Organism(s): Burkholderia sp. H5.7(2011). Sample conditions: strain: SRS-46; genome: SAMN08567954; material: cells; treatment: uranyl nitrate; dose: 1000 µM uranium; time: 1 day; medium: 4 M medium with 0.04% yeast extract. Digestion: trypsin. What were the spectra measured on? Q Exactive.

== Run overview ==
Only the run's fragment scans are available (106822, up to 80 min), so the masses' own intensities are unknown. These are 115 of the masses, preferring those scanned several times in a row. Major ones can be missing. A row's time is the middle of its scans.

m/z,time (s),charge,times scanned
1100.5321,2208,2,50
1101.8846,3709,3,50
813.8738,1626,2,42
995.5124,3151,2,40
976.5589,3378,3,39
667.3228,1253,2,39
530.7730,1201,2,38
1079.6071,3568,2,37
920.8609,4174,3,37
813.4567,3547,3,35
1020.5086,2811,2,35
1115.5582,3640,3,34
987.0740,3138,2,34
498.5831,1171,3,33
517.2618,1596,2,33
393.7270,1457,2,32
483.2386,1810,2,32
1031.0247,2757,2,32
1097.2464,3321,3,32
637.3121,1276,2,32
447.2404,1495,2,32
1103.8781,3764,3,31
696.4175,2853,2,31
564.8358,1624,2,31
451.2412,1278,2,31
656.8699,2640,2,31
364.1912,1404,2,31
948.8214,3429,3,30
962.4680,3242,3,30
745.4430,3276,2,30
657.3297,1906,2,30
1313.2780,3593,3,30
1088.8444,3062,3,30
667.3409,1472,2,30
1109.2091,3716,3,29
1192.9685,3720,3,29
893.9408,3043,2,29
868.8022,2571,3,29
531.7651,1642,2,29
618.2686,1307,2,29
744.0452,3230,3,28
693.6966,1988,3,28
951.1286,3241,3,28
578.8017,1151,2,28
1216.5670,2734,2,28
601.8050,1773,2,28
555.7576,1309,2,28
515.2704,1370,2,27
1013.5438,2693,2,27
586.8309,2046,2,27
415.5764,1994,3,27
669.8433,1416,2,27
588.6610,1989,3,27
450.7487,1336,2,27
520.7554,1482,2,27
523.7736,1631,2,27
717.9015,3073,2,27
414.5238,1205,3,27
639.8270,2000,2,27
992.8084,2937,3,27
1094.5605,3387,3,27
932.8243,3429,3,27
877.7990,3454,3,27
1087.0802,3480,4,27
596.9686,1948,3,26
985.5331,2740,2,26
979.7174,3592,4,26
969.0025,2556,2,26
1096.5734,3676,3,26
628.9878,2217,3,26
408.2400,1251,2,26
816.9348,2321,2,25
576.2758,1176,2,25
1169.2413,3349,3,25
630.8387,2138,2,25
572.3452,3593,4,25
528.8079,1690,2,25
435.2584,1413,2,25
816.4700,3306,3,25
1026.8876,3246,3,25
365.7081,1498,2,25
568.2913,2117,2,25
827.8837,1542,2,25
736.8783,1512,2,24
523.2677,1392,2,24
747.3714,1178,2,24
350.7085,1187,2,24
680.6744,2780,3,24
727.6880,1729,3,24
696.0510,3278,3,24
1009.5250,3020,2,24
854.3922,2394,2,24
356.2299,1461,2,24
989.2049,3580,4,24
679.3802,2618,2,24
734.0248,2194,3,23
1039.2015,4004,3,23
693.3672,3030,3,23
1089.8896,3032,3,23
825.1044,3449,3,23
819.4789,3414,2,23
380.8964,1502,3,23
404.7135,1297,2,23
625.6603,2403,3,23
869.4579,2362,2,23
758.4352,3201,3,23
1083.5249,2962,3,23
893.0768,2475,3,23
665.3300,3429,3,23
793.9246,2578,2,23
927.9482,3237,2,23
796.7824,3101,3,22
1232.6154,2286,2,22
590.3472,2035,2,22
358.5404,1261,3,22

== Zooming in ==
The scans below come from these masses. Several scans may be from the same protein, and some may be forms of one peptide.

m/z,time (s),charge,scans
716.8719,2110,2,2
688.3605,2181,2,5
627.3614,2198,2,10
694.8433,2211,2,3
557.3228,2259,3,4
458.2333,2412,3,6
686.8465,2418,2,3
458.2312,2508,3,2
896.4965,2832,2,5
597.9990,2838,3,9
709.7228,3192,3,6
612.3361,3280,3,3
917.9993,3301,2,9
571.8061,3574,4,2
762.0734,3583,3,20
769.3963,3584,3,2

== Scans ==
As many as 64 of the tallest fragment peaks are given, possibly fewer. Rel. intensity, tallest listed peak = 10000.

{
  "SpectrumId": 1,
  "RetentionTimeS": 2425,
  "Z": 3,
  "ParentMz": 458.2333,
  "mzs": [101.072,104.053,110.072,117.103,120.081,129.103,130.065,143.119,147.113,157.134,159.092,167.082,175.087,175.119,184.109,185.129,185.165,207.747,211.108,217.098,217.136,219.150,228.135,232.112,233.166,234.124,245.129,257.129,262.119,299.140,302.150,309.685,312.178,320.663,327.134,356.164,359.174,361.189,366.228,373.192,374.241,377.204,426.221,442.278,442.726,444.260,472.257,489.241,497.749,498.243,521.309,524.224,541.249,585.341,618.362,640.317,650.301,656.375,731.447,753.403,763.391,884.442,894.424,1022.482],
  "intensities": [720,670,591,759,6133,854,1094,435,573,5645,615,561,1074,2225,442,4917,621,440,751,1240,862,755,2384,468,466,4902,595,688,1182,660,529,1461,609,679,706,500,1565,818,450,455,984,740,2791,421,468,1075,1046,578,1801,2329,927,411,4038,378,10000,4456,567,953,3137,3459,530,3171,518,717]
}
Matched peaks: 101.072 immonium Q, 104.053 immonium M, 110.072 immonium H, 120.081 immonium F, 175.119 y1, 228.135 int(VQ), 234.124 a2, 262.119 b2, 312.178 y2, 320.663 y5^2+, 359.174 int(VQM), 361.189 b3, 373.192 int(QML), 377.204 y6^2+, 426.221 y3, 442.726 y7^2+, 472.257 int(VQML), 489.241 b4, 497.749 y8-H2O^2+, 498.243 y8-NH3^2+, 524.224 y4-NH3, 541.249 y4, 640.317 y5, 753.403 y6, 884.442 y7
Top candidate: NFVQMLVDNHR
P(correct): 99%
Not ruled out: -

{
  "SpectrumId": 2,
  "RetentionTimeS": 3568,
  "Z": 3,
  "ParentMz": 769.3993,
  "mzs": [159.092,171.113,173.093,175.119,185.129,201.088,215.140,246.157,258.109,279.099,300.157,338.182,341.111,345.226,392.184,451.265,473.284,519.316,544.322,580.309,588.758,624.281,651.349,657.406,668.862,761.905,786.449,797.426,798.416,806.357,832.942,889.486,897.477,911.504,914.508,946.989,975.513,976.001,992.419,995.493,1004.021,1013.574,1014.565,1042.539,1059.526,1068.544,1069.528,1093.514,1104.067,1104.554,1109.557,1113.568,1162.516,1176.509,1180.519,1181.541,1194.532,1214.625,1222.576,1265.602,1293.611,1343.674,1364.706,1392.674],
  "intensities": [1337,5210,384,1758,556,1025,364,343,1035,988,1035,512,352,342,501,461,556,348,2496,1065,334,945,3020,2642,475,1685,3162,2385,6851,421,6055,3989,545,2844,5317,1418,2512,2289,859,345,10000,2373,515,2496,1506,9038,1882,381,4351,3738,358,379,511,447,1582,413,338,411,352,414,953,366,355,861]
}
Matched peaks: nothing assigned
Top candidate: none found

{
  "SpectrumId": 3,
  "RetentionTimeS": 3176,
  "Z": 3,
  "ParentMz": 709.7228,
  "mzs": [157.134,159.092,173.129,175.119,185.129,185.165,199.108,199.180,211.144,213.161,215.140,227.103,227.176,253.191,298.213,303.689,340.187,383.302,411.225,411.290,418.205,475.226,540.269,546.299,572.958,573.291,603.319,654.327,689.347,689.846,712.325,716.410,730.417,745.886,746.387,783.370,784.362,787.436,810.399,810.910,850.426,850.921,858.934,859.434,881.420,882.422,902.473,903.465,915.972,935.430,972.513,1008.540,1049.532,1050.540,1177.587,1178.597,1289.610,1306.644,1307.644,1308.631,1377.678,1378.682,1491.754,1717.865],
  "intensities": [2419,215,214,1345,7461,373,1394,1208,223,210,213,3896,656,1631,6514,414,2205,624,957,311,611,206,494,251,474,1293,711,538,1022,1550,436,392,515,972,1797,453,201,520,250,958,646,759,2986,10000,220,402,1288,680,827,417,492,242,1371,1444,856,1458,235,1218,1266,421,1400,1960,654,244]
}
Matched peaks: nothing assigned
Top candidate: no reliable match

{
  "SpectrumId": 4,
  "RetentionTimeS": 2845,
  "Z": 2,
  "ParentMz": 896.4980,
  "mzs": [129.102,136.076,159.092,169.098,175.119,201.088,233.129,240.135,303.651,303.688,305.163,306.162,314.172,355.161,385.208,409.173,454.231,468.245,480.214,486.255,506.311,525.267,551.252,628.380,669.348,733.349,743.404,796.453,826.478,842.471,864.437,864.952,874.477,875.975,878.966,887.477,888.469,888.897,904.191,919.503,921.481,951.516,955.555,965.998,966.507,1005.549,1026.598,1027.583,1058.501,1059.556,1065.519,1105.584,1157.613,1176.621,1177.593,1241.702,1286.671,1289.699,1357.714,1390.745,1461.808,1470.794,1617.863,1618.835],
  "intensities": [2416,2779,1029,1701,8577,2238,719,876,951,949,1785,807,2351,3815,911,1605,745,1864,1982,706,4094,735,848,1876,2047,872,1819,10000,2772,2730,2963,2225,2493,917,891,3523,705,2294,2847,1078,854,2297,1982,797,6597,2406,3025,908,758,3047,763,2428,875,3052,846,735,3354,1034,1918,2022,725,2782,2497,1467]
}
Matched peaks: 136.076 immonium Y, 175.119 y1, 201.088 b2, 305.163 y2-NH3, 314.172 b3, 385.208 b4, 468.245 b5-H2O, 486.255 b5, 506.311 y4, 796.453 y14^2+, 826.478 b8, 887.477 p-H2O^2+, 966.507 y8, 1105.584 y9-NH3, 1176.621 y10-NH3, 1286.671 b12, 1289.699 y11-NH3, 1357.714 b13, 1390.745 y12-NH3, 1470.794 b14, 1617.863 b15
Top candidate: AELATIARPYAEALFR
P(correct): 99%
Not ruled out: -

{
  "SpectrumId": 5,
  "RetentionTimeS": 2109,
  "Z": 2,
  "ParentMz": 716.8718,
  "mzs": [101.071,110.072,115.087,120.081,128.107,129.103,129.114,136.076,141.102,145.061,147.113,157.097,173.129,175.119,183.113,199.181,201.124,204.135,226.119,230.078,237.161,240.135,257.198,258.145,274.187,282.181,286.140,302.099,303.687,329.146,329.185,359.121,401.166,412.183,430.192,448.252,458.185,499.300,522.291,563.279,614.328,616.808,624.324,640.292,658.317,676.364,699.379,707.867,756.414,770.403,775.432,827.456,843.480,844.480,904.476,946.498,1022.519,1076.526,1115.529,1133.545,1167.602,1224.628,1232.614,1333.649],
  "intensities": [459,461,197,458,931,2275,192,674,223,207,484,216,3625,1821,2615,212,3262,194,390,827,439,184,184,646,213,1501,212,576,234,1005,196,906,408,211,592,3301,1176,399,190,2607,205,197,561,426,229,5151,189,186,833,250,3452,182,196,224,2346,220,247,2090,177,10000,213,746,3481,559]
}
Matched peaks: 129.103 int(VG-CO), 129.114 immonium R, 157.097 int(VG), 173.129 a2, 175.119 y1, 183.113 b2-H2O, 201.124 b2, 230.078 int(GD(cam)), 240.135 int(TVG-H2O), 258.145 int(TVG), 274.187 y2, 282.181 b3-H2O, 302.099 int(D(cam)E), 329.146 int(VGD(cam)), 359.121 int(GD(cam)E), 401.166 int(D(cam)EV), 430.192 int(TVGD(cam)), 448.252 y4, 563.279 y5, 616.808 y11^2+, 640.292 b6-H2O, 676.364 y6, 707.867 p-H2O^2+, 775.432 y7, 904.476 y8, 1076.526 y9, 1115.529 y10-H2O, 1133.545 y10, 1232.614 y11
Top candidate: VTVGD(cam)EVLDSSVR
P(correct): 75%
Not ruled out: -

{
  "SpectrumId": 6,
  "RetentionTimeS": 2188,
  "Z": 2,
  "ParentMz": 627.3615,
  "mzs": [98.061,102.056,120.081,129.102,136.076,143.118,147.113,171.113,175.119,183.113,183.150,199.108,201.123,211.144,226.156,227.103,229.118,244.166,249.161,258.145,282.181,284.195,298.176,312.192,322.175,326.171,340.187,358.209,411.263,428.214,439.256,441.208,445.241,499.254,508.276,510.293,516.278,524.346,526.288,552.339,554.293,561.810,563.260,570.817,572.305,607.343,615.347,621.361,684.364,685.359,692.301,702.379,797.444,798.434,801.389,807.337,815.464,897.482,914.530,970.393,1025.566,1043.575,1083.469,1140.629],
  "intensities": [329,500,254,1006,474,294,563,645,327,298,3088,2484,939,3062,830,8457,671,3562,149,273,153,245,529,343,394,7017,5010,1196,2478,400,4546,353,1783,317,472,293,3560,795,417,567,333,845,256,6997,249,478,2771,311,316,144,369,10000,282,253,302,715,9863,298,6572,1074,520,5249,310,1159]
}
Matched peaks: 102.056 immonium E, 129.102 y1-H2O, 143.118 int(VA-CO), 147.113 y1, 171.113 int(VA), 183.113 int(LS-H2O), 183.150 a2, 199.108 int(PE-CO), 201.123 int(LS), 211.144 b2, 226.156 y2-H2O, 227.103 int(PE), 229.118 int(EV), 244.166 y2, 258.145 int(SVA), 312.192 a3, 322.175 b3-H2O, 326.171 int(PEV), 340.187 b3, 358.209 y3, 411.263 a4, 428.214 y4-NH3, 439.256 b4, 445.241 y4, 499.254 y5-NH3, 516.278 y5, 524.346 a5, 526.288 int(PEVLS), 552.339 b5, 561.810 y11-H2O^2+, 570.817 y11^2+, 615.347 y6, 621.361 b6-H2O, 684.364 y7-H2O, 685.359 y7-NH3, 702.379 y7, 798.434 y8-NH3, 815.464 y8, 914.530 y9, 1025.566 y10-H2O, 1043.575 y10, 1140.629 y11
Top candidate: LPEVLSVASNPK
P(correct): 99%
Not ruled out: -

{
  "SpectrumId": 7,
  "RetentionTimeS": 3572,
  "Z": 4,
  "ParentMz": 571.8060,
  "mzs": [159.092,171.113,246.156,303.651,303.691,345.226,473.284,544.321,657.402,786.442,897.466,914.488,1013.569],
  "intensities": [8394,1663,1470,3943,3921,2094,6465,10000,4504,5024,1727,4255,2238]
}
Matched peaks: 159.092 immonium W, 171.113 b2, 246.156 y2, 345.226 y3, 473.284 y4, 544.321 y5, 657.402 y6, 786.442 y7, 897.466 y8-NH3, 914.488 y8, 1013.569 y9
Top candidate: VAEGGDIAAWSTLVQELAQVAR
P(correct): 90%
Not ruled out: -

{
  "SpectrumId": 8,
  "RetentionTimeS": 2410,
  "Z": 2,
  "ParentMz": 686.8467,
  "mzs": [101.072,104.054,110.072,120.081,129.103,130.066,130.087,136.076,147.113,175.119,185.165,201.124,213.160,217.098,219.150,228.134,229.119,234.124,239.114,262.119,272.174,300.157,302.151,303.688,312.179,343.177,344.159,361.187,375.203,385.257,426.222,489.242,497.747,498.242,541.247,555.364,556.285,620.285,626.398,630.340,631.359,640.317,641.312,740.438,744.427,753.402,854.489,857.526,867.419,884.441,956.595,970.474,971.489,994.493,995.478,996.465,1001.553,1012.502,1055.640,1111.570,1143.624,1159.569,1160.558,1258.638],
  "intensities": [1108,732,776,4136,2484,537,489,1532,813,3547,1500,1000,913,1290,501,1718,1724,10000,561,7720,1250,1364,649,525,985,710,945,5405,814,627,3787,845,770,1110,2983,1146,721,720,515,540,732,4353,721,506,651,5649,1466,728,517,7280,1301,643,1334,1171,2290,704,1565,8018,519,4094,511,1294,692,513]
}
The same neutral mass as scan 1, in a different charge state and at about the same time. Shared peaks include that scan's b4, y1, y2, y3, y4, y5, y6 and y7.
Matched peaks: 101.072 immonium Q, 104.054 immonium M, 110.072 immonium H, 120.081 immonium F, 175.119 y1, 185.165 int(LV-CO), 213.160 int(LV), 228.134 int(VQ), 234.124 a2, 262.119 b2, 312.179 y2, 343.177 b3-H2O, 344.159 b3-NH3, 361.187 b3, 375.203 int(FVQ), 426.222 y3, 489.242 b4, 497.747 y8-H2O^2+, 498.242 y8-NH3^2+, 541.247 y4, 556.285 y9^2+, 620.285 b5, 640.317 y5, 753.402 y6, 867.419 y7-NH3, 884.441 y7, 994.493 y8-H2O, 995.478 y8-NH3, 1012.502 y8, 1111.570 y9, 1258.638 y10
Top candidate: NFVQMLVDNHR
P(correct): 99%
Not ruled out: -

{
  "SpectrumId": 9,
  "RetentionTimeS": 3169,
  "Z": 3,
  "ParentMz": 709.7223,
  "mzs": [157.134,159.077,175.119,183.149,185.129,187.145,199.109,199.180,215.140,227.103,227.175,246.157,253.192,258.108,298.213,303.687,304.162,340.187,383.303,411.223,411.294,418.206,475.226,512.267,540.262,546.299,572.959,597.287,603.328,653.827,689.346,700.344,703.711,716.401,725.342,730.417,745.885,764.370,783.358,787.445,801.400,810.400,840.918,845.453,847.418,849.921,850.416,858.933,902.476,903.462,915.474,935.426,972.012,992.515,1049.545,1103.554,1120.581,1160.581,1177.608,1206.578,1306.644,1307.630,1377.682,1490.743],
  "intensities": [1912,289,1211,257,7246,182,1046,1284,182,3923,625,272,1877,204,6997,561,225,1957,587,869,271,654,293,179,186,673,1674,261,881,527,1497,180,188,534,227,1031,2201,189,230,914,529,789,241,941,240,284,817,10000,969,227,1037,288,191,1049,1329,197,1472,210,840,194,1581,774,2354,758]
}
Matched peaks: nothing assigned
Top candidate: no confident match

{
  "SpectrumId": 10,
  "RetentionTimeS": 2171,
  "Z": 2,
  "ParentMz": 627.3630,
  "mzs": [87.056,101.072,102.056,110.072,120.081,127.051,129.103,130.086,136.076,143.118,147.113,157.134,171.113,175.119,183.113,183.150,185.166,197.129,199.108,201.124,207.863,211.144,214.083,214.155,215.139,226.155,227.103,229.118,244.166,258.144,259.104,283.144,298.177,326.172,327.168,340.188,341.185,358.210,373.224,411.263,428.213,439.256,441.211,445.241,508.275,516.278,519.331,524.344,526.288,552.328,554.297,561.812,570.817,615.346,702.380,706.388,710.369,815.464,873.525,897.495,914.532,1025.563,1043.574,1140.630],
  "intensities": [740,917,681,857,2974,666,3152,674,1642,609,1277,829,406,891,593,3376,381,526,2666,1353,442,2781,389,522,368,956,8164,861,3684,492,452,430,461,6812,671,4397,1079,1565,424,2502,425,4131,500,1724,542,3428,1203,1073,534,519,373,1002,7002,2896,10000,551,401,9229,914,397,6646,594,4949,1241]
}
Same precursor as scan 6 and at about the same time. Recurring here: that scan's y5, y6, y7, y8, y9, y10, y11 and y11^2+.
Matched peaks: 87.056 immonium N, 102.056 immonium E, 129.103 y1-H2O, 130.086 y1-NH3, 143.118 int(VA-CO), 147.113 y1, 171.113 int(VA), 183.113 int(LS-H2O), 183.150 a2, 199.108 int(PE-CO), 201.124 int(LS), 211.144 b2, 226.155 y2-H2O, 227.103 int(PE), 229.118 int(EV), 244.166 y2, 258.144 int(SVA), 326.172 int(PEV), 340.188 b3, 341.185 y3-NH3, 358.210 y3, 411.263 a4, 428.213 y4-NH3, 439.256 b4, 445.241 y4, 516.278 y5, 526.288 int(PEVLS), 561.812 y11-H2O^2+, 570.817 y11^2+, 615.346 y6, 702.380 y7, 815.464 y8, 914.532 y9, 1025.563 y10-H2O, 1043.574 y10, 1140.630 y11
Top candidate: LPEVLSVASNPK
P(correct): 99%
Not ruled out: -

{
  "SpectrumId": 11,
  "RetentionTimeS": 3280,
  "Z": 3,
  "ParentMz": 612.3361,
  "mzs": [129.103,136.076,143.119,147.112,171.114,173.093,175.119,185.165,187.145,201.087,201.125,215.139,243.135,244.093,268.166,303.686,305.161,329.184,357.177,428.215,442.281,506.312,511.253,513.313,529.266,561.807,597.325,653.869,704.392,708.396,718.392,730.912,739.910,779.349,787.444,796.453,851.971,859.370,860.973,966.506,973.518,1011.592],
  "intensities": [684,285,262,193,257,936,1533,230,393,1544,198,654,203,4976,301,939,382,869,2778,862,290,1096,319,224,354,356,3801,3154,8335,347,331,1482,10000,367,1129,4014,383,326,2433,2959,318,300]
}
Compared with scan 4, the neutral mass is about 43.01 Da heavier. Shared peaks include that scan's y1, y4, y8 and y14^2+. Shifted by that mass: scan 4's b2 to 244.093, b3 to 357.177, b4 to 428.215, b5 to 529.266.
Matched peaks: 136.076 immonium Y, 173.093 int(AT), 175.119 y1, 187.145 int(TI-CO), 201.087 int(AE), 215.139 int(TI), 243.135 int(EL), 244.093 b2, 305.161 y2-NH3, 329.184 a3, 357.177 b3, 428.215 b4, 442.281 int(TIAR), 506.312 y4, 511.253 b5-H2O, 529.266 b5, 561.807 y9^2+, 597.325 y10^2+, 653.869 y11^2+, 704.392 y12^2+, 730.912 y13-H2O^2+, 739.910 y13^2+, 787.444 y14-H2O^2+, 796.453 y14^2+, 851.971 y15-H2O^2+, 860.973 y15^2+, 966.506 y8
Top candidate: (carb)-AELATIARPYAEALFR
P(correct): 85%
Not ruled out: -

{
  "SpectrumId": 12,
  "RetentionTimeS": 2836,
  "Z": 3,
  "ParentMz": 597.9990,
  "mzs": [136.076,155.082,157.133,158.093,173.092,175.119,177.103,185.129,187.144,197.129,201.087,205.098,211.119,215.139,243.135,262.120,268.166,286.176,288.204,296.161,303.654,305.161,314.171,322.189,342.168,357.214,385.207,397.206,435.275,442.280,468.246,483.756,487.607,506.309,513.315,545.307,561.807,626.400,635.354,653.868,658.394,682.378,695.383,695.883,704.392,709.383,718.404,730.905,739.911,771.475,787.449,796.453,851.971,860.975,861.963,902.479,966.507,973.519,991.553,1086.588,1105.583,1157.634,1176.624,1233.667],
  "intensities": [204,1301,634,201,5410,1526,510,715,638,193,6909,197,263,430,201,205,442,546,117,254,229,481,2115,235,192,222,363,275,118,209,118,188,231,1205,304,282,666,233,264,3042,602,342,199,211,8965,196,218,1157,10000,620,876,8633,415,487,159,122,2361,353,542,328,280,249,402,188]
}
Same neutral mass as scan 4, at another charge and at about the same time. Shared peaks include that scan's b2, b3, b4, y1, y4, y8 and y14^2+.
Matched peaks: 136.076 immonium Y, 157.133 int(LA-CO), 158.093 y1-NH3, 173.092 a2, 175.119 y1, 185.129 int(LA), 187.144 int(TI-CO), 197.129 int(TI-H2O), 201.087 b2, 215.139 int(TI), 243.135 int(EL), 286.176 a3, 296.161 b3-H2O, 305.161 y2-NH3, 314.171 b3, 322.189 y2, 357.214 a4, 385.207 b4, 435.275 y3, 442.280 int(TIAR), 468.246 b5-H2O, 483.756 y8^2+, 506.309 y4, 561.807 y9^2+, 635.354 y5, 653.868 y11^2+, 695.383 y12-H2O^2+, 695.883 y12-NH3^2+, 704.392 y12^2+, 730.905 y13-H2O^2+, 739.911 y13^2+, 787.449 y14-H2O^2+, 796.453 y14^2+, 851.971 y15-H2O^2+, 860.975 y15^2+, 966.507 y8, 1086.588 b10, 1105.583 y9-NH3, 1157.634 b11, 1176.624 y10-NH3
Top candidate: AELATIARPYAEALFR
P(correct): 99%
Not ruled out: -
Likely co-fragmented peptide: GFGYLLQEIR (2+, m/z 598.33): 205.098 b2, 262.120 b3, 288.204 y2, 545.307 y4, 658.394 y5, 771.475 y6, 991.553 y8

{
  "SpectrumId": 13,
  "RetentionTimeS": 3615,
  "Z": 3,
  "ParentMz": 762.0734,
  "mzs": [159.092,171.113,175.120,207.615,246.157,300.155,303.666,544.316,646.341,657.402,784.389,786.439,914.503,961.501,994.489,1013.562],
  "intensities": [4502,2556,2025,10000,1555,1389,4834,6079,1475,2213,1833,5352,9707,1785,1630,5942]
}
The same neutral mass as scan 7, in a different charge state. Recurring here: that scan's b2, y2, y5, y6, y7, y8 and y9.
Matched peaks: 159.092 immonium W, 171.113 b2, 175.120 y1, 246.157 y2, 300.155 b3, 544.316 y5, 657.402 y6, 784.389 b9, 786.439 y7, 914.503 y8, 1013.562 y9
Top candidate: VAEGGDIAAWSTLVQELAQVAR
P(correct): 90%
Not ruled out: -

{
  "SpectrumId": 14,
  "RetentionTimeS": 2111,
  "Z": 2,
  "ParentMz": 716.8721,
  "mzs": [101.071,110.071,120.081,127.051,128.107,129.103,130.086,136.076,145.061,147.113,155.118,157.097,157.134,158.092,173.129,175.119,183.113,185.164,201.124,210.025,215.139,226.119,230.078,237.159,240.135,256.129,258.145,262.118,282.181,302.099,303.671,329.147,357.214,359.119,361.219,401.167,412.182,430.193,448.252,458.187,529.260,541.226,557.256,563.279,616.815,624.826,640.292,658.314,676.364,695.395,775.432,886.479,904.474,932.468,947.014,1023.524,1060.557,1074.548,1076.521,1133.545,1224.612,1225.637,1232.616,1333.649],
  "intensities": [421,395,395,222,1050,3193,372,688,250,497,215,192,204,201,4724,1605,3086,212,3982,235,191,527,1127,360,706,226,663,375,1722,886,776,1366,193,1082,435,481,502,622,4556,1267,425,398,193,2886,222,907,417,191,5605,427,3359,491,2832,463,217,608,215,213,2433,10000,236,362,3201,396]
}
Matched peaks: 129.103 int(VG-CO), 157.097 int(VG), 158.092 y1-NH3, 173.129 a2, 175.119 y1, 183.113 b2-H2O, 201.124 b2, 230.078 int(GD(cam)), 240.135 int(TVG-H2O), 258.145 int(TVG), 282.181 b3-H2O, 302.099 int(D(cam)E), 329.147 int(VGD(cam)), 357.214 b4, 359.119 int(GD(cam)E), 361.219 y3, 401.167 int(D(cam)EV), 430.193 int(TVGD(cam)), 448.252 y4, 458.187 int(VGD(cam)E), 529.260 b5, 563.279 y5, 616.815 y11^2+, 640.292 b6-H2O, 676.364 y6, 775.432 y7, 904.474 y8, 1076.521 y9, 1133.545 y10, 1232.616 y11
Top candidate: VTVGD(cam)EVLDSSVR
P(correct): 90%
Not ruled out: -

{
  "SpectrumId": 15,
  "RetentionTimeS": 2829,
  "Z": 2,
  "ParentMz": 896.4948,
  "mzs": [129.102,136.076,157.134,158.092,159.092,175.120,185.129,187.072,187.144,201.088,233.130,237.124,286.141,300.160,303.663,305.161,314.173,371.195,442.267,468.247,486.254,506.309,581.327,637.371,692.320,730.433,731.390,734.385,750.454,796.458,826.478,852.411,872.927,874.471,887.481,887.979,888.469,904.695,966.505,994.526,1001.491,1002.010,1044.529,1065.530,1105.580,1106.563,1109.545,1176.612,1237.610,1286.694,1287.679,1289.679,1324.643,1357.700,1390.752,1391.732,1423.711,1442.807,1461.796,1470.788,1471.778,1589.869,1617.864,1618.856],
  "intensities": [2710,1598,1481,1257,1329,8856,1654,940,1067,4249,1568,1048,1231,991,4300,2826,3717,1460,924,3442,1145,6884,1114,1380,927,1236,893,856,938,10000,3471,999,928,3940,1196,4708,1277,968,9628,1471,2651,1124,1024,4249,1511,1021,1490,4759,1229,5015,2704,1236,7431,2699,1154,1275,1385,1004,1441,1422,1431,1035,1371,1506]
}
The same neutral mass as scan 12, in a different charge state and at about the same time. Recurring here: scan 12's b2, b3, y1, y4, y8 and y14^2+.
Matched peaks: 136.076 immonium Y, 158.092 y1-NH3, 175.120 y1, 201.088 b2, 305.161 y2-NH3, 314.173 b3, 468.247 b5-H2O, 486.254 b5, 506.309 y4, 581.327 b6-H2O, 731.390 y13-NH3^2+, 796.458 y14^2+, 826.478 b8, 852.411 y7-NH3, 887.481 p-H2O^2+, 887.979 p-NH3^2+, 966.505 y8, 1105.580 y9-NH3, 1176.612 y10-NH3, 1286.694 b12, 1289.679 y11-NH3, 1357.700 b13, 1390.752 y12-NH3, 1442.807 a14, 1461.796 y13-NH3, 1470.788 b14, 1589.869 a15, 1617.864 b15, 1618.856 b15 isotope
Top candidate: AELATIARPYAEALFR
P(correct): 99%
Not ruled out: -
Likely co-fragmented peptide: ALGEVSQDEDLSRYVL (2+, m/z 897.45): 185.129 b2, 371.195 b4, 637.371 y5, 750.454 y6, 994.526 y8, 1109.545 y9, 1237.610 y10, 1324.643 y11, 1423.711 y12

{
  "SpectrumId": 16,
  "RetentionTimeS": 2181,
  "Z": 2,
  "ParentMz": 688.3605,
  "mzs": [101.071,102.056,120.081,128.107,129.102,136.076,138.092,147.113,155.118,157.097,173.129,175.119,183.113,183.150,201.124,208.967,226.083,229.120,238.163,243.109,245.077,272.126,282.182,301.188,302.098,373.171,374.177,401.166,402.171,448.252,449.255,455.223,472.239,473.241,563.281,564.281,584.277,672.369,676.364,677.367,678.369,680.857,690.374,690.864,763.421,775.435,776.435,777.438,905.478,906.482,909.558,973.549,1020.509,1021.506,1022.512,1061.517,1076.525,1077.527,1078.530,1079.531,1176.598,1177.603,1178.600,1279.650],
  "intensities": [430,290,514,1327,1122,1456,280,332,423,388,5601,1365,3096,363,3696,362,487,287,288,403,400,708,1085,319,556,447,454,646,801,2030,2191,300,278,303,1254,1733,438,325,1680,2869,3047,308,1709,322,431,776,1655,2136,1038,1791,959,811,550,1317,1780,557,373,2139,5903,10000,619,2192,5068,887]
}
Compared with scan 14, the neutral mass is about 57.02 Da lighter. The peaks in common include scan 14's b2, y1, y4, y5, y6 and y7. Shifted by that mass: that scan's b5 to 472.239, y10 to 1076.525.
Matched peaks: 102.056 immonium E, 173.129 a2, 175.119 y1, 183.113 b2-H2O, 201.124 b2, 272.126 int(VGD), 282.182 b3-H2O, 302.098 int(GDE), 373.171 int(TVGD), 401.166 int(VGDE), 448.252 y4, 472.239 b5, 563.281 y5, 676.364 y6, 775.435 y7, 1076.525 y10
Top candidate: VTVGDEVLDSSVR
P(correct): 99%
Not ruled out: -

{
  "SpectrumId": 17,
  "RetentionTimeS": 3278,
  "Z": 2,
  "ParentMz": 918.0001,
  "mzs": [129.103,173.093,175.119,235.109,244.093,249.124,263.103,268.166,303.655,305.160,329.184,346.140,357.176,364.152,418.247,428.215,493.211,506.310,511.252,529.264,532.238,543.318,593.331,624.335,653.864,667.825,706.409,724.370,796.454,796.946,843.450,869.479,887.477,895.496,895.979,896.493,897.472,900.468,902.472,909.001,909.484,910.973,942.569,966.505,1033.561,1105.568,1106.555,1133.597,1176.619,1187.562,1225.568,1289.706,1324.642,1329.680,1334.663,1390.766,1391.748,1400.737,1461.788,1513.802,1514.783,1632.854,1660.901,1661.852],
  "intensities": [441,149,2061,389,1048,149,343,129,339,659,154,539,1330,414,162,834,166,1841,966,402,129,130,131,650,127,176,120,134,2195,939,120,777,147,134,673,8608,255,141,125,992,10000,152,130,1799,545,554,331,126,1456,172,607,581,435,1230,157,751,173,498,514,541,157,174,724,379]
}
The same neutral mass as scan 11, in a different charge state and at about the same time. The peaks in common include that scan's b3, b4, b5, y1, y4, y8, y11^2+ and y14^2+.
Matched peaks: 173.093 int(AT), 175.119 y1, 235.109 int(YA), 244.093 b2, 305.160 y2-NH3, 329.184 a3, 346.140 int(YAE-H2O), 357.176 b3, 364.152 int(YAE), 418.247 y3-NH3, 428.215 b4, 506.310 y4, 511.252 b5-H2O, 529.264 b5, 532.238 int(PYAEA), 624.335 b6-H2O, 653.864 y11^2+, 796.454 y14^2+, 869.479 b8, 909.001 p-H2O^2+, 909.484 p-NH3^2+, 966.505 y8, 1105.568 y9-NH3, 1176.619 y10-NH3, 1289.706 y11-NH3, 1329.680 b12, 1390.766 y12-NH3, 1400.737 b13, 1461.788 y13-NH3, 1513.802 b14
Top candidate: (carb)-AELATIARPYAEALFR
P(correct): 85%
Not ruled out: -

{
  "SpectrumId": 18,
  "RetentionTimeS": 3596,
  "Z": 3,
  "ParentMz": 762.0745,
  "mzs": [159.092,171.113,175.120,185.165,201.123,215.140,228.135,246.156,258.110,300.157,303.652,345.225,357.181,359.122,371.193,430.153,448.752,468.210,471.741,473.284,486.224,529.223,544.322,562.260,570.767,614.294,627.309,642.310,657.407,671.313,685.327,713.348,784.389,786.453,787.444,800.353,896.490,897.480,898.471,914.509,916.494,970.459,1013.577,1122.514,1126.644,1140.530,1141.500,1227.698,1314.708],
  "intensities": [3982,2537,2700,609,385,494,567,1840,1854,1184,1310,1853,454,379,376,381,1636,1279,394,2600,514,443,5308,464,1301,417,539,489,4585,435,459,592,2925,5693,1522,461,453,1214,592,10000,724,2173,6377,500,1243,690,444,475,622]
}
Same precursor as scan 13 and at about the same time. The peaks in common include scan 13's b9, y1, y2, y5, y6, y7, y8 and y9.
Matched peaks: 159.092 immonium W, 171.113 b2, 175.120 y1, 215.140 int(TL), 228.135 int(VQ), 246.156 y2, 258.110 int(QE), 300.157 b3, 345.225 y3, 357.181 b4, 359.122 int(EGGD), 371.193 int(QEL), 448.752 y8-H2O^2+, 473.284 y4, 529.223 b6, 544.322 y5, 642.310 b7, 657.407 y6, 713.348 b8, 784.389 b9, 786.453 y7, 896.490 y8-H2O, 897.480 y8-NH3, 914.509 y8, 970.459 b10, 1013.577 y9, 1140.530 b12-H2O, 1227.698 y11
Top candidate: VAEGGDIAAWSTLVQELAQVAR
P(correct): 99%
Not ruled out: -

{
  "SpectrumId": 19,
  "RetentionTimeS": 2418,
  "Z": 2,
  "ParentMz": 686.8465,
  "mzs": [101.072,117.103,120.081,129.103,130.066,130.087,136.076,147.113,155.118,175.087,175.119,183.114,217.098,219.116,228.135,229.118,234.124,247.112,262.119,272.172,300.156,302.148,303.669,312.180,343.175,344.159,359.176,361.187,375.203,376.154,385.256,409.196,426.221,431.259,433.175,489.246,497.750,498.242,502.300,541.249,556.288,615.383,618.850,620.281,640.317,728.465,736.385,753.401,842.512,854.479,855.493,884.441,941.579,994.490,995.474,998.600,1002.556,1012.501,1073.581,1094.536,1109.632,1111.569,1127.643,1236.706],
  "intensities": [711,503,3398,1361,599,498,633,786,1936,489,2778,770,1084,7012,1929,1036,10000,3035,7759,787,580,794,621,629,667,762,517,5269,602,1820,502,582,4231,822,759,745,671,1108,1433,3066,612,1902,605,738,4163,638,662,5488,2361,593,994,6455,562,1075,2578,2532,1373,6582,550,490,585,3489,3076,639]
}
Same neutral mass as scan 1, at another charge and at about the same time. Shared peaks include that scan's b4, y1, y2, y3, y4, y5, y6 and y7.
Matched peaks: 101.072 immonium Q, 120.081 immonium F, 175.119 y1, 228.135 int(VQ), 234.124 a2, 262.119 b2, 312.180 y2, 343.175 b3-H2O, 344.159 b3-NH3, 359.176 int(VQM), 361.187 b3, 375.203 int(FVQ), 409.196 y3-NH3, 426.221 y3, 489.246 b4, 497.750 y8-H2O^2+, 498.242 y8-NH3^2+, 541.249 y4, 556.288 y9^2+, 620.281 b5, 640.317 y5, 753.401 y6, 884.441 y7, 994.490 y8-H2O, 995.474 y8-NH3, 1012.501 y8, 1094.536 y9-NH3, 1111.569 y9
Top candidate: NFVQMLVDNHR
P(correct): 99%
Not ruled out: -
Likely co-fragmented peptide: M(ox)VEGVNILANAVK (2+, m/z 687.38): 147.113 y1, 247.112 b2, 376.154 b3, 431.259 y4, 433.175 b4, 502.300 y5, 615.383 y6, 728.465 y7, 842.512 y8, 941.579 y9, 998.600 y10, 1127.643 y11

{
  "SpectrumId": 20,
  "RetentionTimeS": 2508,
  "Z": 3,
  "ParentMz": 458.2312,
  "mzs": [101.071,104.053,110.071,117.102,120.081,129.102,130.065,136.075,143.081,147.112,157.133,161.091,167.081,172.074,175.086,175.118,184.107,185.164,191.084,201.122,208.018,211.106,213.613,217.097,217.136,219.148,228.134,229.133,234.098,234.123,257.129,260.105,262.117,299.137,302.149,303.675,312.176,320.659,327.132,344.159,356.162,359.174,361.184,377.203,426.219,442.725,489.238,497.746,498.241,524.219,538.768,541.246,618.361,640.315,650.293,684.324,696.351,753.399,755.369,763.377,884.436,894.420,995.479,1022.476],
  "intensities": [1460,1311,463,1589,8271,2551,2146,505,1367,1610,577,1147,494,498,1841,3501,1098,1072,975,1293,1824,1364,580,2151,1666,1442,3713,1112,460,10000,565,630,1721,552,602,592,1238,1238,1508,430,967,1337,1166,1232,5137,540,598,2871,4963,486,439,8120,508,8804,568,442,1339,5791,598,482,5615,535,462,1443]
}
The same precursor as scan 1. Shared peaks include that scan's y3, y4, y5, y5^2+, y6, y6^2+, y7 and y7^2+.
Matched peaks: 101.071 immonium Q, 104.053 immonium M, 110.071 immonium H, 120.081 immonium F, 175.118 y1, 213.613 y3^2+, 228.134 int(VQ), 234.123 a2, 260.105 int(QM), 262.117 b2, 312.176 y2, 320.659 y5^2+, 344.159 b3-NH3, 359.174 int(VQM), 361.184 b3, 377.203 y6^2+, 426.219 y3, 442.725 y7^2+, 489.238 b4, 497.746 y8-H2O^2+, 498.241 y8-NH3^2+, 524.219 y4-NH3, 541.246 y4, 640.315 y5, 753.399 y6, 884.436 y7, 995.479 y8-NH3
Top candidate: NFVQMLVDNHR
P(correct): 99%
Not ruled out: -

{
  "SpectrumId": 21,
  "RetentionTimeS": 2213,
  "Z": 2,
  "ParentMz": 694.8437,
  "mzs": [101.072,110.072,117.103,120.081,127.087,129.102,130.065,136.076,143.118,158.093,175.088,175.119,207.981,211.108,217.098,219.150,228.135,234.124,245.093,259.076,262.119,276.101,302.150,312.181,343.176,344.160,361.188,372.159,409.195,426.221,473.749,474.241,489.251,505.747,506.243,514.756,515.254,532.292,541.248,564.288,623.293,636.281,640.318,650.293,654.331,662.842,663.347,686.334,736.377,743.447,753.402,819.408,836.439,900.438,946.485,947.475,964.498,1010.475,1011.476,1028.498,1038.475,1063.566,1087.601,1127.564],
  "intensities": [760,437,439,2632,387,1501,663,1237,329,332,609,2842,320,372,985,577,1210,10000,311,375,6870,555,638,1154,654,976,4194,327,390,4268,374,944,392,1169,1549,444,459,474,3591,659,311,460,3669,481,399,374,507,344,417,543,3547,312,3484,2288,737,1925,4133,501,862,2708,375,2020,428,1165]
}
Compared with scan 8, this peptide measures about 15.99 Da heavier. Recurring here: scan 8's b3, b4, y1, y2, y3, y4, y5 and y6. Shifted by that mass, divided by the ion's charge: scan 8's b5 to 636.281, y7 to 900.438, y8 to 1028.498, y9 to 1127.564, y9^2+ to 564.288.
Matched peaks: 101.072 immonium Q, 110.072 immonium H, 120.081 immonium F, 158.093 y1-NH3, 175.119 y1, 228.135 int(VQ), 234.124 a2, 245.093 b2-NH3, 262.119 b2, 276.101 int(QM(ox)), 312.181 y2, 343.176 b3-H2O, 344.160 b3-NH3, 361.188 b3, 409.195 y3-NH3, 426.221 y3, 489.251 b4, 505.747 y8-H2O^2+, 506.243 y8-NH3^2+, 514.756 y8^2+, 515.254 y8^2+ isotope, 541.248 y4, 564.288 y9^2+, 623.293 y5-NH3, 636.281 b5, 640.318 y5, 662.842 p-CH4SO^2+, 663.347 p-CH4SO^2+ isotope, 686.334 p-NH3^2+, 736.377 y6-NH3, 753.402 y6, 836.439 y7-CH4SO, 900.438 y7, 964.498 y8-CH4SO, 1011.476 y8-NH3, 1028.498 y8, 1063.566 y9-CH4SO, 1127.564 y9
Top candidate: NFVQM(ox)LVDNHR
P(correct): 99%
Not ruled out: -

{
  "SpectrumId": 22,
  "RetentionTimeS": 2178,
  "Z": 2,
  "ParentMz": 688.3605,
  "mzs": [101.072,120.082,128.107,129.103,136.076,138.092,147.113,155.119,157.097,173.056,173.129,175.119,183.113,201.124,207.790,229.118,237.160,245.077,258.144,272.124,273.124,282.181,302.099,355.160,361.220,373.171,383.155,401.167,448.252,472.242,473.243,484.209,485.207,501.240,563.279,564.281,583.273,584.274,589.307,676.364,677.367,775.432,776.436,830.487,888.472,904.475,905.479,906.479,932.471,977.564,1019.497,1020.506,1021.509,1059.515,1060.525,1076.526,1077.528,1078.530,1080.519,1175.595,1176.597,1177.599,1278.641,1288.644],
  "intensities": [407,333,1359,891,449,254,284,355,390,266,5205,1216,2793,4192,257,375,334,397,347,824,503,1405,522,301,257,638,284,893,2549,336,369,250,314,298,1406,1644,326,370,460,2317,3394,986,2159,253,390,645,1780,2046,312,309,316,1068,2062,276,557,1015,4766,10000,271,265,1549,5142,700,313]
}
Same precursor as scan 16 and at about the same time. Recurring here: scan 16's b2, b5, y1, y4, y5, y6, y7 and y10.
Matched peaks: 173.129 a2, 175.119 y1, 183.113 b2-H2O, 201.124 b2, 258.144 int(TVG), 272.124 int(VGD), 282.181 b3-H2O, 302.099 int(GDE), 361.220 y3, 373.171 int(TVGD), 401.167 int(VGDE), 448.252 y4, 472.242 b5, 563.279 y5, 583.273 b6-H2O, 676.364 y6, 775.432 y7, 904.475 y8, 1019.497 y9, 1076.526 y10, 1175.595 y11
Top candidate: VTVGDEVLDSSVR
P(correct): 99%
Not ruled out: -

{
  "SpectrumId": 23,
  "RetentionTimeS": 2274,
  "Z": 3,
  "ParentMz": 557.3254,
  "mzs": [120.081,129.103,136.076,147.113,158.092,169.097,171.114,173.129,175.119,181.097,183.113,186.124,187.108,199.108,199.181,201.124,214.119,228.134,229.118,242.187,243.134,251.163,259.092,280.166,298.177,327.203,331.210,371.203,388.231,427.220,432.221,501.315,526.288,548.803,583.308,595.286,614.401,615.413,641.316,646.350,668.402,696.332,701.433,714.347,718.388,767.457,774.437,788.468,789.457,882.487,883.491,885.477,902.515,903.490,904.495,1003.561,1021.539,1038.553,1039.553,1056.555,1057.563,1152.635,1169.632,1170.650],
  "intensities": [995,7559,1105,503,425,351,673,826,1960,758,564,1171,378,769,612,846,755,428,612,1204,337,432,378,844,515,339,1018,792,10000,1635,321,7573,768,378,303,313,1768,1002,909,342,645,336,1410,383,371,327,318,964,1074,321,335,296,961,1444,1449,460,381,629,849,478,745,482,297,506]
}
Matched peaks: 158.092 y1-NH3, 171.114 int(IG), 173.129 int(TV-CO), 175.119 y1, 181.097 int(PT-H2O), 183.113 int(TV-H2O), 199.108 int(PT), 201.124 int(TV), 214.119 int(GGV), 228.134 int(IGG), 229.118 int(VE), 242.187 b2, 251.163 y5^2+, 280.166 int(PTV-H2O), 298.177 int(PTV), 327.203 int(KPT), 331.210 y3, 371.203 y4-NH3, 388.231 y4, 427.220 int(PTVE), 501.315 y5, 526.288 int(PTVEV), 614.401 y6, 641.316 int(PTVEVD), 668.402 b6, 701.433 y7, 767.457 b7, 788.468 y8, 882.487 b8, 883.491 b8 isotope, 885.477 y9-H2O, 903.490 y9, 904.495 y9 isotope, 1038.553 b10-H2O, 1056.555 b10, 1152.635 b11-NH3, 1169.632 b11
Top candidate: LKPTVEVDSSLIGGVR
P(correct): 98%
Not ruled out: -

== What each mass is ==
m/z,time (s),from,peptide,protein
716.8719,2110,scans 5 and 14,VTVGD(cam)EVLDSSVR,a variant or close relative of atpH
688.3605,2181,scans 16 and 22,VTVGDEVLDSSVR,a variant or close relative of atpH
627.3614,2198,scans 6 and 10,LPEVLSVASNPK,a variant or close relative of atpH
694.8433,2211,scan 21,NFVQM(ox)LVDNHR,atpH
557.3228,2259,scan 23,LKPTVEVDSSLIGGVR,atpH
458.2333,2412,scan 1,NFVQMLVDNHR,atpH
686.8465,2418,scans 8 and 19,NFVQMLVDNHR,atpH
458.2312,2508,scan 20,NFVQMLVDNHR,atpH
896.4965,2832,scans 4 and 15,AELATIARPYAEALFR,atpH
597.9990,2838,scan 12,AELATIARPYAEALFR,atpH
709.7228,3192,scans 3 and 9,unlabelled,-
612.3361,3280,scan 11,(carb)-AELATIARPYAEALFR,atpH
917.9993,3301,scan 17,(carb)-AELATIARPYAEALFR,atpH
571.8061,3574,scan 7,VAEGGDIAAWSTLVQELAQVAR,atpH
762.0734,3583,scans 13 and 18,VAEGGDIAAWSTLVQELAQVAR,atpH
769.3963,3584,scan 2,unlabelled,-

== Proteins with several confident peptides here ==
- Scans 1, 4, 6, 7, 8, 10, 11, 12, 13, 14, 15, 16, 17, 18, 19, 20, 21, 22 and 23: 6 peptides of ATP synthase subunit delta (atpH, A0A2S8IYN7, Burkholderia cepacia) or of its close relatives. Scan 5 may belong here too.